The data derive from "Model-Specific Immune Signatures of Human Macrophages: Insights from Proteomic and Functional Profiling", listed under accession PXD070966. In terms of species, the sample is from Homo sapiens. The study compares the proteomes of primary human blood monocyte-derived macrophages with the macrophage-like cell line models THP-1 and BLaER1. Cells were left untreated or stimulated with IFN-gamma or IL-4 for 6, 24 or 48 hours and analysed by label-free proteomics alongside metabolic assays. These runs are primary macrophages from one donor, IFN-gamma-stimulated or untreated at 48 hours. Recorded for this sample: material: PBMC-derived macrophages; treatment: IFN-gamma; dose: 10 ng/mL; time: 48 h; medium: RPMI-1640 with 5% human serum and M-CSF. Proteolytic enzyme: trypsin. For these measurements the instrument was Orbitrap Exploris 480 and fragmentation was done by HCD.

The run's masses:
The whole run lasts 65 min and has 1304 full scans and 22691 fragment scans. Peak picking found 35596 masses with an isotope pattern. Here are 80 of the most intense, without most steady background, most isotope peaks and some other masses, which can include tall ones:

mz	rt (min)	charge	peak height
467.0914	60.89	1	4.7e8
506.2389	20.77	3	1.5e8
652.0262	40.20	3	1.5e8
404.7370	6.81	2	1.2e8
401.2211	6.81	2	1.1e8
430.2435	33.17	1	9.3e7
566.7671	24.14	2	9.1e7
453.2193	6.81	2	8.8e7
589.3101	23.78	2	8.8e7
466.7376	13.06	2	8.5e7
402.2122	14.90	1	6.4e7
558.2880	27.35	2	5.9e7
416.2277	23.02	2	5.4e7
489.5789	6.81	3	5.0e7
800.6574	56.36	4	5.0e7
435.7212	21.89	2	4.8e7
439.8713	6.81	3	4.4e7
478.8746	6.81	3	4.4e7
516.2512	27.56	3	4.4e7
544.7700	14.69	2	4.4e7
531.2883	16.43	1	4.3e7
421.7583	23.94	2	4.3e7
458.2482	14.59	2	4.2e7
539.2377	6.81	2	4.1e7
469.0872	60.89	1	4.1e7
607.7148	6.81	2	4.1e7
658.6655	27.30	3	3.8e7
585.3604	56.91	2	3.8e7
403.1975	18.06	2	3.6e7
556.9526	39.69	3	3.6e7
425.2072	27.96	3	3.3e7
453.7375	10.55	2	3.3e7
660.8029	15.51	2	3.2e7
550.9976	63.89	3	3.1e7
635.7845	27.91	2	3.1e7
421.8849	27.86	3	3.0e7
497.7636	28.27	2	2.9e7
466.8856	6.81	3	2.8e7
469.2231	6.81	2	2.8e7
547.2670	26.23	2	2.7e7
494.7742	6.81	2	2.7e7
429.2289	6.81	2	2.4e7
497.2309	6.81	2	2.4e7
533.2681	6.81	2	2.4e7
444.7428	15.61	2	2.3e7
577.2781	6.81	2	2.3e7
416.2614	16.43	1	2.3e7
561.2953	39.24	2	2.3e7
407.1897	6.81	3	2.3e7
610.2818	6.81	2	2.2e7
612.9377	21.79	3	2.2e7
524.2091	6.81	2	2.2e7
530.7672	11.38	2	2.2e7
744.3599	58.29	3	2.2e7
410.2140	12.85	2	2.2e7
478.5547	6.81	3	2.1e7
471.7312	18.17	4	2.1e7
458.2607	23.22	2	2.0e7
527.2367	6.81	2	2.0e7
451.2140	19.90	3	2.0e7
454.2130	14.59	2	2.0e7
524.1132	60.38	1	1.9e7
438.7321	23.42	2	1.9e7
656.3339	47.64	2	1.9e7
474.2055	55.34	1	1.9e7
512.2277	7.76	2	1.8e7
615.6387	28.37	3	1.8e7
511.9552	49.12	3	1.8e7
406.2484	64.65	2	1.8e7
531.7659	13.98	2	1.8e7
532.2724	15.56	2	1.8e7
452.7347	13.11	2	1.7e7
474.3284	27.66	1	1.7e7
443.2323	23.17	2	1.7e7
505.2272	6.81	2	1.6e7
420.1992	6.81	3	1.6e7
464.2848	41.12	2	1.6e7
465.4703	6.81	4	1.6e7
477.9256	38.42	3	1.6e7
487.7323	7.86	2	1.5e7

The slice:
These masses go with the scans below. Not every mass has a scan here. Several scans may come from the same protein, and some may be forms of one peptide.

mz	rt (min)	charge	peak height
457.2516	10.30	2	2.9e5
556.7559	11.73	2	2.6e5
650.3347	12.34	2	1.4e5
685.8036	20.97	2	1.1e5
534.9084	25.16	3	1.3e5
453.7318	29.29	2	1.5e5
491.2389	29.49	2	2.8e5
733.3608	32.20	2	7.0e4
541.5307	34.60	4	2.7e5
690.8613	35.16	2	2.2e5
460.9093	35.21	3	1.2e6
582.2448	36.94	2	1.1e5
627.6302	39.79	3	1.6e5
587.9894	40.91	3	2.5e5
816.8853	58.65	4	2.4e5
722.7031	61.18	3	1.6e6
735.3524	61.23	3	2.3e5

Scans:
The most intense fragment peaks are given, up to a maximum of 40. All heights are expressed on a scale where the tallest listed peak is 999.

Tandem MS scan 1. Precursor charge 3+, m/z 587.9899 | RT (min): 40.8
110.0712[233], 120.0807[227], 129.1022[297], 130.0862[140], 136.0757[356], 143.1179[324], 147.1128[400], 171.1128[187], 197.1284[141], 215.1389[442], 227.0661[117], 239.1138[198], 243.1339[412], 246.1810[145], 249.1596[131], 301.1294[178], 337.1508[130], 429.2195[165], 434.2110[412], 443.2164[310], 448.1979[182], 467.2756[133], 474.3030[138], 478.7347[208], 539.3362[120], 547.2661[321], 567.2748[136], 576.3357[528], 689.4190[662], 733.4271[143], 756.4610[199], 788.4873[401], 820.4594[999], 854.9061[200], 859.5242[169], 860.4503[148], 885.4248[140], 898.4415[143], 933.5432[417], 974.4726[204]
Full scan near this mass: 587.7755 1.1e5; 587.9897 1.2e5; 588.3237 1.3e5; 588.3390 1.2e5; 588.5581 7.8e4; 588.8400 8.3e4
Best candidate: YHFVPGTTAVLTQTVK
Est. probability: 99%
Alternative assignments: -
Protein: Proteasome subunit beta type-10 (PSMB10, P40306)
Peak labels: 110.0712 (imm H) | 120.0807 (imm F) | 129.1022 (y1-H2O+) | 130.0862 (y1-NH3+) | 136.0757 (imm Y) | 143.1179 (internal-AV-CO) | 147.1128 (y1+) | 171.1128 (internal-AV) | 197.1284 (internal-VP) | 215.1389 (internal-LT) | 246.1810 (y2+) | 301.1294 (b2+) | 443.2164 (b8-H2O++) | 448.1979 (b3+) | 478.7347 (b9-H2O++) | 547.2661 (b4+) | 576.3357 (y5+) | 689.4190 (y6+) | 788.4873 (y7+) | 859.5242 (y8+) | 885.4248 (b8-H2O+) | 974.4726 (b9+)

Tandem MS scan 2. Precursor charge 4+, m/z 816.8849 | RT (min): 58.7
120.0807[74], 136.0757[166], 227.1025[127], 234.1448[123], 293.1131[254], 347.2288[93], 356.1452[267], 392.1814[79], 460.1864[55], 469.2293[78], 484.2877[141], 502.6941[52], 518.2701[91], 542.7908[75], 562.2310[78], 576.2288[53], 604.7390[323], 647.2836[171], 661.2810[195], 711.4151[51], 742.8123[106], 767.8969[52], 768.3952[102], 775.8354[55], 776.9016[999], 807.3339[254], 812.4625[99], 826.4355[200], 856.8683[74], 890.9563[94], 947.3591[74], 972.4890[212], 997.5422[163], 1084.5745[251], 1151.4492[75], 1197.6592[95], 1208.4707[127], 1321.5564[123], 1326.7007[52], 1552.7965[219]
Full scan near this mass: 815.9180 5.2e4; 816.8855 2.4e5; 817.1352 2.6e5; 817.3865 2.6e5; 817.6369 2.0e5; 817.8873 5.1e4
Best candidate: M[Oxidation]GEDM[Oxidation]HTIGFGIYEVPEELSGQTNIHLSK
Est. probability: 99%
Alternative assignments: -
Protein: Calpain-2 catalytic subunit (CAPN2, P17655)
Peak labels: 120.0807 (imm F) | 136.0757 (imm Y) | 227.1025 (internal-PE) | 234.1448 (y2+) | 293.1131 (internal-YE) | 347.2288 (y3+) | 356.1452 (internal-PEE) | 392.1814 (internal-YEV) | 469.2293 (internal-PEEL) | 484.2877 (y4+) | 502.6941 (b9++) | 518.2701 (y14+++) | 542.7908 (y10++) | 576.2288 (b10++) | 604.7390 (b11++) | 661.2810 (b12++) | 711.4151 (y6+) | 742.8123 (b13++) | 767.8969 (y14-H2O++) | 768.3952 (y14-NH3++) | 776.9016 (y14++) | 807.3339 (b14++) | 812.4625 (y7+) | 826.4355 (y15++) | 856.8683 (b15++) | 890.9563 (y16++) | 947.3591 (b8+) | 972.4890 (y17++) | 997.5422 (y9+) | 1084.5745 (y10+) | 1151.4492 (b10+) | 1197.6592 (y11+) | 1208.4707 (b11+) | 1321.5564 (b12+) | 1326.7007 (y12+) | 1552.7965 (y14+)

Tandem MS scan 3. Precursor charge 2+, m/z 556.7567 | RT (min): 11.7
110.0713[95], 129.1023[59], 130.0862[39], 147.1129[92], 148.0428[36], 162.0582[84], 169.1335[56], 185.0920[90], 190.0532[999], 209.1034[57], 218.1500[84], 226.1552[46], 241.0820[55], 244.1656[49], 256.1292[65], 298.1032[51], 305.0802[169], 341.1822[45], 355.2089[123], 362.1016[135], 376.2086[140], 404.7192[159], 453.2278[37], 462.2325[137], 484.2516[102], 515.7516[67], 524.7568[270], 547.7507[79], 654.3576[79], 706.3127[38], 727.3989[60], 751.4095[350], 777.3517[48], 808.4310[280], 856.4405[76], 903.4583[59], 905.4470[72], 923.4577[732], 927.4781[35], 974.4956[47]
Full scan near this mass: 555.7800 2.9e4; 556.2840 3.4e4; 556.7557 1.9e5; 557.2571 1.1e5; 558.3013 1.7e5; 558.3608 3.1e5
Best candidate: [Acetyl]-M[Oxidation]DGPVAEHAK
Est. probability: 99%
Alternative assignments: -
Protein: Serine dehydratase-like (SDSL, Q96GA7)
Peak labels: 110.0713 (imm H) | 129.1023 (y1-H2O+) | 130.0862 (y1-NH3+) | 147.1129 (y1+) | 162.0582 (a1+) | 190.0532 (b1+) | 209.1034 (internal-HA) | 218.1500 (y2+) | 241.0820 (b2-CH4SO+) | 298.1032 (b3-CH4SO+) | 305.0802 (b2+) | 355.2089 (y3+) | 362.1016 (b3+) | 376.2086 (y7++) | 404.7192 (y8++) | 453.2278 (y9-H2O++) | 462.2325 (y9++) | 484.2516 (y4+) | 524.7568 (p-CH4SO++) | 547.7507 (p-H2O++) | 654.3576 (y6+) | 751.4095 (y7+) | 808.4310 (y8+) | 905.4470 (y9-H2O+) | 923.4577 (y9+)

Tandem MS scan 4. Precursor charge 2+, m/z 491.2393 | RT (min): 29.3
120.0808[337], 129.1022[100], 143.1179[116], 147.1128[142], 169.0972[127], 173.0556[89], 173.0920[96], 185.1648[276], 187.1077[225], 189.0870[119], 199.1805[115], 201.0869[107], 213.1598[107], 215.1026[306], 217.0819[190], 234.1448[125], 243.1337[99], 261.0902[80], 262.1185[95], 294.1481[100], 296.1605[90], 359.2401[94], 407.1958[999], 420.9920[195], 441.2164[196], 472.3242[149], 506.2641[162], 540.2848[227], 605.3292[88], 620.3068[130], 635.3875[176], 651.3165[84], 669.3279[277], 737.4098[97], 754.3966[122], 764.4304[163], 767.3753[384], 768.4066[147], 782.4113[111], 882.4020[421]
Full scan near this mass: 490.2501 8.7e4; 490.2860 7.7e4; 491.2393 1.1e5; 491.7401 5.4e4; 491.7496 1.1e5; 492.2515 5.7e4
Best candidate: DVMVENFK
Est. probability: 80%
Alternative assignments: -
Protein: Zinc finger protein 227 (ZNF227, Q86WZ6), if the peptide is right
Peak labels: 120.0808 (imm F) | 129.1022 (y1-H2O+) | 147.1128 (y1+) | 187.1077 (a2+) | 215.1026 (b2+) | 767.3753 (y6+)
Apparently also in the isolation window: EAIEVFM[Oxidation]K (2+), giving 201.0869 (b2+) | 294.1481 (y2+) | 441.2164 (y3+) | 540.2848 (y4+) | 669.3279 (y5+) | 782.4113 (y6+)

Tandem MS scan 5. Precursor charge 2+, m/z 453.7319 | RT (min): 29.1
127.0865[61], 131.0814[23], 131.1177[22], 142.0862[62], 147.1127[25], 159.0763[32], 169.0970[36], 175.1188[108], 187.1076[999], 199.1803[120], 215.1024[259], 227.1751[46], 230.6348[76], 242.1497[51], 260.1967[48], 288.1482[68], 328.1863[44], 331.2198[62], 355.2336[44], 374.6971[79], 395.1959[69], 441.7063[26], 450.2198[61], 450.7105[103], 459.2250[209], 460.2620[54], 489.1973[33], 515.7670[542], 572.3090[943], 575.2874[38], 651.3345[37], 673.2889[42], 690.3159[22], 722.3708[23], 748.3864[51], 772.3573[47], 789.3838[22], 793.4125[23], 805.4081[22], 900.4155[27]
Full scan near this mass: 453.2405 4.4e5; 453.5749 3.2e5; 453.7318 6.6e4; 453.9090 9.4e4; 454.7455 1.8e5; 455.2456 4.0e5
Best candidate: TGPFEDLK
Est. probability: 90%
Alternative assignments: -
Protein: Tyrosine-protein kinase SYK (SYK, P43405)
Peak labels: 131.0814 (a2+) | 147.1127 (y1+) | 159.0763 (b2+) | 260.1967 (y2+) | 374.6971 (y6++) | 651.3345 (y5+) | 748.3864 (y6+) | 805.4081 (y7+)
Apparently also in the isolation window: DVLLQVDDERR (3+), giving 175.1188 (y1+) | 215.1024 (b2+) | 328.1863 (b3+) | 331.2198 (y2+) | 460.2620 (y3+) | 575.2874 (y4+) | 690.3159 (y5+) | 789.3838 (y6+)

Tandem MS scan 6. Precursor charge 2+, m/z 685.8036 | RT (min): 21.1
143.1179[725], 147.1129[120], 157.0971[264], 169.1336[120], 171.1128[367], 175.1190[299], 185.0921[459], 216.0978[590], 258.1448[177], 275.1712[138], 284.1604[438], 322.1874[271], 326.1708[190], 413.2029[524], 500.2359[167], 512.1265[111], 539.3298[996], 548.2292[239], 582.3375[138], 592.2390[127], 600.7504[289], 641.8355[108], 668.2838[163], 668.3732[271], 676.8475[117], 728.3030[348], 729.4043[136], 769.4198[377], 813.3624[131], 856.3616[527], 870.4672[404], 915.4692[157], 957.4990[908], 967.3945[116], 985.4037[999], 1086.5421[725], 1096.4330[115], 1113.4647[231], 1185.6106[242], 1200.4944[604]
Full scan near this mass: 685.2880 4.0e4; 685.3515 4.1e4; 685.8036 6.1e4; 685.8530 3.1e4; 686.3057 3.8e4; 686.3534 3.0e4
Best candidate: no confident match

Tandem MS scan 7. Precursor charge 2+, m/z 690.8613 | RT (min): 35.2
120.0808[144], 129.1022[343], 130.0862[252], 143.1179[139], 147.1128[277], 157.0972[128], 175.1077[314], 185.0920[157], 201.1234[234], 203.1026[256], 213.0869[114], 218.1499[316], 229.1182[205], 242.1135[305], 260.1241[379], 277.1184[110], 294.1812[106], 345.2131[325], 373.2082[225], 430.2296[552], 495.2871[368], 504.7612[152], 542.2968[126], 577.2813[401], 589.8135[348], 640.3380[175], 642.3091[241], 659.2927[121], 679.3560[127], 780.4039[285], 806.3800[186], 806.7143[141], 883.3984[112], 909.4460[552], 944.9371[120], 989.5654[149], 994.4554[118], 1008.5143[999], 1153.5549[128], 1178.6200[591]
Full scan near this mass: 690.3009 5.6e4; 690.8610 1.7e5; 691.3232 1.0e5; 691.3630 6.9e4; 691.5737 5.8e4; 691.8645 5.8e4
Best candidate: TTGIVETHFTFK
Est. probability: 99%
Alternative assignments: -
Protein: Guanine nucleotide-binding protein G(i) subunit alpha-2 (GNAI2, P04899) (or a close relative)
Peak labels: 120.0808 (imm F) | 129.1022 (y1-H2O+) | 130.0862 (y1-NH3+) | 147.1128 (y1+) | 175.1077 (a2+) | 185.0920 (b2-H2O+) | 201.1234 (internal-VE-CO) | 203.1026 (b2+) | 229.1182 (internal-VE) | 242.1135 (b3-H2O+) | 260.1241 (b3+) | 294.1812 (y2+) | 345.2131 (a4+) | 373.2082 (b4+) | 504.7612 (y8++) | 542.2968 (y4+) | 589.8135 (y10++) | 640.3380 (y11++) | 679.3560 (y5+) | 780.4039 (y6+) | 909.4460 (y7+) | 1008.5143 (y8+) | 1178.6200 (y10+)

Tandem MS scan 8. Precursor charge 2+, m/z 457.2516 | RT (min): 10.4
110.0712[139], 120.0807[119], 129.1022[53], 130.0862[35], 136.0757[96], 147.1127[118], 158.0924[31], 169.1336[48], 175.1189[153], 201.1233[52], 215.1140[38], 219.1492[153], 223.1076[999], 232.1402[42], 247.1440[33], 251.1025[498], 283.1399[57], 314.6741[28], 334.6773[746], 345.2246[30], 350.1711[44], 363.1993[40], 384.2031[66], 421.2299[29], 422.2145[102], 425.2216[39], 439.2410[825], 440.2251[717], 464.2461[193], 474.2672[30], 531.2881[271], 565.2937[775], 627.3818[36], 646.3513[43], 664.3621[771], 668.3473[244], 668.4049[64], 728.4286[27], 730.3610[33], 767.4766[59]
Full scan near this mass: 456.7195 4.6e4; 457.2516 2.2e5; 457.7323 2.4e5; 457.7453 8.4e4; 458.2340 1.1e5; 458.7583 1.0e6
Best candidate: QGPRASAAR
Est. probability: 95%
Alternative assignments: -
Protein: Cardiac-enriched FHL2-interacting protein (CEFIP, Q711Q0)
Peak labels: 158.0924 (a2+) | 175.1189 (y1+) | 283.1399 (b3+) | 334.6773 (b7++) | 421.2299 (b4-H2O+) | 422.2145 (b4-NH3+) | 439.2410 (b4+) | 668.3473 (b7+)
Apparently also in the isolation window: SYVTTSTR (2+), giving 251.1025 (b2+) | 350.1711 (b3+) | 363.1993 (y3+) | 464.2461 (y4+) | 565.2937 (y5+) | 664.3621 (y6+)

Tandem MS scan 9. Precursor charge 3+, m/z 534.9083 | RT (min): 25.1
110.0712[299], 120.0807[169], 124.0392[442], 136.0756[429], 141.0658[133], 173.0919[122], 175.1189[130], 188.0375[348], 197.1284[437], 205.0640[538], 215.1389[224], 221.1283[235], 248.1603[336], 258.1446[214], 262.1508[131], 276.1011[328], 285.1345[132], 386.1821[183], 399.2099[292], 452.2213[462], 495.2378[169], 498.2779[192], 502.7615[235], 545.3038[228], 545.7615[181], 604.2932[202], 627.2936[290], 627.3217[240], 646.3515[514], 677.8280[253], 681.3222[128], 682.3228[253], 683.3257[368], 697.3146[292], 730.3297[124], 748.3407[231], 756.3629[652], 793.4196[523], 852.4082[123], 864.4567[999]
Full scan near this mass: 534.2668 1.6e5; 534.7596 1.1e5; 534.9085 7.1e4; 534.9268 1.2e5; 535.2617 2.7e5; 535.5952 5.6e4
Best candidate: no reliable match

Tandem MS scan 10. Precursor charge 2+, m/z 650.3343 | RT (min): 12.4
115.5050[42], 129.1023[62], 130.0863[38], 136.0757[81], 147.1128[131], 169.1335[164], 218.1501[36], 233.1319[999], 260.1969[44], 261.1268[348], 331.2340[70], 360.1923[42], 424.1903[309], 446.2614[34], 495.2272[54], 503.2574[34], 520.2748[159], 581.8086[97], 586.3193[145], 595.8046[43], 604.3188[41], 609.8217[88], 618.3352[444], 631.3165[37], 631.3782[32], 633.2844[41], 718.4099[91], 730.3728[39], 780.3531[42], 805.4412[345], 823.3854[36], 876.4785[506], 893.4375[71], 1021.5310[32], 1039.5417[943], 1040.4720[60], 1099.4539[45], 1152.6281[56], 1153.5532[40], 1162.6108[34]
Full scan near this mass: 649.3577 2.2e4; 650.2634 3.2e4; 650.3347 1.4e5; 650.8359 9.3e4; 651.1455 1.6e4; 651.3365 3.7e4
Best candidate: M[Oxidation]IYASSK[Carbamidomethyl]DAIK
Est. probability: 75%
Alternative assignments: -
Protein: Cofilin-1 (CFL1, P23528) (or a close relative), if the peptide is right
Peak labels: 129.1023 (y1-H2O+) | 130.0863 (y1-NH3+) | 136.0757 (imm Y) | 147.1128 (y1+) | 233.1319 (a2+) | 260.1969 (y2+) | 261.1268 (b2+) | 331.2340 (y3+) | 360.1923 (b3-CH4SO+) | 424.1903 (b3+) | 446.2614 (y4+) | 495.2272 (b4+) | 520.2748 (y9++) | 618.3352 (p-CH4SO++) | 631.3782 (y5+) | 718.4099 (y6+) | 805.4412 (y7+) | 876.4785 (y8+) | 1021.5310 (y9-H2O+) | 1039.5417 (y9+) | 1040.4720 (b9+) | 1152.6281 (y10+) | 1153.5532 (b10+)

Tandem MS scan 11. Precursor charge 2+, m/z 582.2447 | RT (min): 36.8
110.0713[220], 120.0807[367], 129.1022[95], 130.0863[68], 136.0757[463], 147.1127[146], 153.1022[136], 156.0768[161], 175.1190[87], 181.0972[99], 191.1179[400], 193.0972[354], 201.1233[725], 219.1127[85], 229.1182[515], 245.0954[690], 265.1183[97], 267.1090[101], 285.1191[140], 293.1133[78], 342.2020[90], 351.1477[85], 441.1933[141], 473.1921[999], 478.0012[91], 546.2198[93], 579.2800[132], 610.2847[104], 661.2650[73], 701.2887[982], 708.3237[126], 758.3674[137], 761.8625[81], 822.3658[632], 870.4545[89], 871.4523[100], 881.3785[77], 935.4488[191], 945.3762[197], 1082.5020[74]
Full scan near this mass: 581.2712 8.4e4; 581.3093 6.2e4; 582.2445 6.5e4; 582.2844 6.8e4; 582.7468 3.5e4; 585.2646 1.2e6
Best candidate: AFPM[Oxidation]PGFDEH
Est. probability: 90%
Alternative assignments: -
Protein: Serine hydroxymethyltransferase, mitochondrial (SHMT2, P34897)
Peak labels: 110.0713 (imm H) | 120.0807 (imm F) | 156.0768 (y1+) | 191.1179 (a2+) | 219.1127 (b2+) | 267.1090 (y2-H2O+) | 285.1191 (y2+) | 351.1477 (y6++) | 441.1933 (y8-CH4SO++) | 473.1921 (y8++) | 546.2198 (internal-PGFDE) | 661.2650 (internal-PM[Oxidation]PGFD) | 701.2887 (y6+) | 881.3785 (y8-CH4SO+) | 945.3762 (y8+)
Apparently also in the isolation window: DLINEAM[Oxidation]DVK (2+), giving 147.1127 (y1+) | 229.1182 (b2+) | 342.2020 (b3+) | 579.2800 (y5+) | 708.3237 (y6+) | 822.3658 (y7+) | 935.4488 (y8+)

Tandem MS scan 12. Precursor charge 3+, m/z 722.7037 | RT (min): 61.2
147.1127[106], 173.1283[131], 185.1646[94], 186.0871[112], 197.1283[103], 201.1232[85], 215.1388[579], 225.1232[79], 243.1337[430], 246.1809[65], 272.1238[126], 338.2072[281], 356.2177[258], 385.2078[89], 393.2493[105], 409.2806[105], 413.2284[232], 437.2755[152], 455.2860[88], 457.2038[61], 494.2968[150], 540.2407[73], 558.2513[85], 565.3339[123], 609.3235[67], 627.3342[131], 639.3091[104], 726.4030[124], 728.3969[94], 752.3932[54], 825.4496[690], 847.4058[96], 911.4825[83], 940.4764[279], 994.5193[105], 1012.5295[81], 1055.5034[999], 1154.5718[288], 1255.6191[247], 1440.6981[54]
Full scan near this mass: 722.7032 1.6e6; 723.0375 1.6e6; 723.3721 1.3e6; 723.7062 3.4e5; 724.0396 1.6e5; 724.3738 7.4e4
Best candidate: EILVGDVGQTVDDPYATFVK
Est. probability: 99%
Alternative assignments: -
Protein: Cofilin-1 (CFL1, P23528)
Peak labels: 147.1127 (y1+) | 173.1283 (internal-TV-CO) | 186.0871 (internal-GQ) | 197.1283 (y3++) | 201.1232 (internal-TV) | 215.1388 (a2+) | 225.1232 (b2-H2O+) | 243.1337 (b2+) | 246.1809 (y2+) | 272.1238 (internal-VGD) | 338.2072 (b3-H2O+) | 356.2177 (b3+) | 385.2078 (internal-LVGD) | 393.2493 (y3+) | 413.2284 (y7++) | 437.2755 (b4-H2O+) | 455.2860 (b4+) | 494.2968 (y4+) | 565.3339 (y5+) | 609.3235 (b6-H2O+) | 627.3342 (b6+) | 726.4030 (b7+) | 728.3969 (y6+) | 825.4496 (y7+) | 847.4058 (y16-H2O++) | 911.4825 (b9+) | 940.4764 (y8+) | 994.5193 (b10-H2O+) | 1012.5295 (b10+) | 1055.5034 (y9+) | 1154.5718 (y10+) | 1255.6191 (y11+) | 1440.6981 (y13+)

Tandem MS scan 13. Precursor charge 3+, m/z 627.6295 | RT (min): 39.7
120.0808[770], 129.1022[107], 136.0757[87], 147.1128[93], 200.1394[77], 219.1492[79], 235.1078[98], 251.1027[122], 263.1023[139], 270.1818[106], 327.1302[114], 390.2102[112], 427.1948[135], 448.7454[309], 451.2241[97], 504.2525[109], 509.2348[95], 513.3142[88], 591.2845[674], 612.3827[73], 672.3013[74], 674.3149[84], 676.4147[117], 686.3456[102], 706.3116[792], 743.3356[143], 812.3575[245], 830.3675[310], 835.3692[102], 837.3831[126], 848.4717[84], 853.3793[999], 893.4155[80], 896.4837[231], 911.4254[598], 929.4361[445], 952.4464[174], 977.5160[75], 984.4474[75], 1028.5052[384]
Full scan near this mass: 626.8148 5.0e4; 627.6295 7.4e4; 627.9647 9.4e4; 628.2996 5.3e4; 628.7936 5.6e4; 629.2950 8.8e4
Best candidate: EELHYASVVFDSNTNR
Est. probability: 99%
Alternative assignments: -
Protein: CMRF35-like molecule 8 (CD300A, Q9UGN4)
Peak labels: 120.0808 (imm F) | 136.0757 (imm Y) | 235.1078 (internal-YA) | 263.1023 (internal-FD) | 390.2102 (y3+) | 427.1948 (y7++) | 504.2525 (y4+) | 509.2348 (b4+) | 591.2845 (y5+) | 672.3013 (b5+) | 706.3116 (y6+) | 743.3356 (b6+) | 812.3575 (b7-H2O+) | 830.3675 (b7+) | 835.3692 (y7-H2O+) | 853.3793 (y7+) | 911.4254 (b8-H2O+) | 929.4361 (b8+) | 952.4464 (y8+) | 1028.5052 (b9+)

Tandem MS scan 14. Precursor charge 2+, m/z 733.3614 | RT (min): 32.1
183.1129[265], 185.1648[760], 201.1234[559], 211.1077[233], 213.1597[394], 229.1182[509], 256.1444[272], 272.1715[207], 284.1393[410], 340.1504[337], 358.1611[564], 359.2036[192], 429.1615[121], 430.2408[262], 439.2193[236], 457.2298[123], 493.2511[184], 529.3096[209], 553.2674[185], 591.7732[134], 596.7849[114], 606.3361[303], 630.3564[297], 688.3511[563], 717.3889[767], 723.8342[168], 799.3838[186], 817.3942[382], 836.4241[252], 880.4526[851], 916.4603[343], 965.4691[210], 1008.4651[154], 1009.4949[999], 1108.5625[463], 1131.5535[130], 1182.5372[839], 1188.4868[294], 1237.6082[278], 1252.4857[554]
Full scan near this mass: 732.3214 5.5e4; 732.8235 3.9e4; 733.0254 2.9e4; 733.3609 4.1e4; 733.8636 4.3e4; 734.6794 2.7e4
Best candidate: EVEVEYSTVASPR
Est. probability: 99%
Alternative assignments: -
Protein: CMRF35-like molecule 8 (CD300A, Q9UGN4)
Peak labels: 201.1234 (a2+) | 211.1077 (b2-H2O+) | 229.1182 (b2+) | 272.1715 (y2+) | 340.1504 (b3-H2O+) | 358.1611 (b3+) | 359.2036 (y3+) | 430.2408 (y4+) | 439.2193 (b4-H2O+) | 457.2298 (b4+) | 529.3096 (y5+) | 630.3564 (y6+) | 717.3889 (y7+) | 880.4526 (y8+) | 1009.4949 (y9+) | 1108.5625 (y10+) | 1237.6082 (y11+)

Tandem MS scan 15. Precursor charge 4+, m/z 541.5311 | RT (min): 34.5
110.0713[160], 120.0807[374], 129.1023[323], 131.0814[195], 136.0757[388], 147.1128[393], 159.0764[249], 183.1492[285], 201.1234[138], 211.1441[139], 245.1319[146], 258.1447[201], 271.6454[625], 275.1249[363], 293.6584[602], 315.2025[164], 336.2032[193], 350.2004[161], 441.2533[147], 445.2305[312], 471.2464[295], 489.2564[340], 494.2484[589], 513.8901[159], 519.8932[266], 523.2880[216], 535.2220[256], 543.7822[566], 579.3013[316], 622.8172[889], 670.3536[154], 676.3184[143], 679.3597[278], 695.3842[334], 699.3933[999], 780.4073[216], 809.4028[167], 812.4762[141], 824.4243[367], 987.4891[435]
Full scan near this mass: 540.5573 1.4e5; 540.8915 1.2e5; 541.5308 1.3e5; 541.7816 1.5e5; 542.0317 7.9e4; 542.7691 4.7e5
Best candidate: HHITPLLSAVYEGH[Oxidation]VSC[Carbamidomethyl]VK
Est. probability: 35%
Alternative assignments: -
Protein: Myotrophin (MTPN, P58546), if the peptide is right
Peak labels: 110.0713 (imm H) | 129.1023 (y1-H2O+) | 136.0757 (imm Y) | 147.1128 (y1+) | 245.1319 (b4++) | 258.1447 (internal-SAV) | 275.1249 (b2+) | 293.6584 (b5++) | 350.2004 (b6++) | 441.2533 (b8-H2O++) | 471.2464 (b4-H2O+) | 489.2564 (b4+) | 676.3184 (y12++) | 699.3933 (b6+) | 812.4762 (b7+)

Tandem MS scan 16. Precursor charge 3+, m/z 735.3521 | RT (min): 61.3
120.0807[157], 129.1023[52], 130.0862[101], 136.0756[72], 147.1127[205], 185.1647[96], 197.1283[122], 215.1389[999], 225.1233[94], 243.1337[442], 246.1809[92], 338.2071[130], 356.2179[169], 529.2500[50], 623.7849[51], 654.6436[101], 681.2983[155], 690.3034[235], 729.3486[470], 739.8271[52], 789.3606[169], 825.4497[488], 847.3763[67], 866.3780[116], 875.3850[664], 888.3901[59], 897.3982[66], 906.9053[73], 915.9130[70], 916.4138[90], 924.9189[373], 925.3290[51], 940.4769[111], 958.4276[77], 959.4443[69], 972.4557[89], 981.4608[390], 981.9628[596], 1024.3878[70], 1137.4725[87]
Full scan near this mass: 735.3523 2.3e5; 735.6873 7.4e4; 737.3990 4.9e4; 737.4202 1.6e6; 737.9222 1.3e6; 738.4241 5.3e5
Best candidate: no peptide assigned

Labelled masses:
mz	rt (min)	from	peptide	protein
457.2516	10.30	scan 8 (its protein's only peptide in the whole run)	QGPRASAAR	CEFIP (rests on one peptide)
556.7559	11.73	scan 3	[Acetyl]-M[Oxidation]DGPVAEHAK	SDSL
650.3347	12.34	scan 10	M[Oxidation]IYASSK[Carbamidomethyl]DAIK (uncertain)	CFL1 (or a close relative), if the peptide is right
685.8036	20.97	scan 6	unlabelled	-
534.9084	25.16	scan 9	unlabelled	-
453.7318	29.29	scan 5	TGPFEDLK	SYK
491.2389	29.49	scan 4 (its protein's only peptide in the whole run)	DVMVENFK (uncertain)	ZNF227, if the peptide is right (rests on one peptide)
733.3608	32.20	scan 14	EVEVEYSTVASPR	CD300A
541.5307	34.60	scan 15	HHITPLLSAVYEGH[Oxidation]VSC[Carbamidomethyl]VK (only a guess)	MTPN, if the peptide is right
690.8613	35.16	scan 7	TTGIVETHFTFK	GNAI2 (or a close relative)
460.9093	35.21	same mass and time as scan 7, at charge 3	TTGIVETHFTFK	GNAI2 (or a close relative)
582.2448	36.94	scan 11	AFPM[Oxidation]PGFDEH	SHMT2
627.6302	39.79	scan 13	EELHYASVVFDSNTNR	CD300A
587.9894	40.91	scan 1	YHFVPGTTAVLTQTVK	PSMB10
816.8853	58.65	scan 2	M[Oxidation]GEDM[Oxidation]HTIGFGIYEVPEELSGQTNIHLSK	CAPN2
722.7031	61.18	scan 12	EILVGDVGQTVDDPYATFVK	CFL1
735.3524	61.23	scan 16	unlabelled	-

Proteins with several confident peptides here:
- Scans 13 and 14: 2 peptides of CMRF35-like molecule 8 (CD300A, Q9UGN4). These scans cover residues 250-278 of its 299 residues.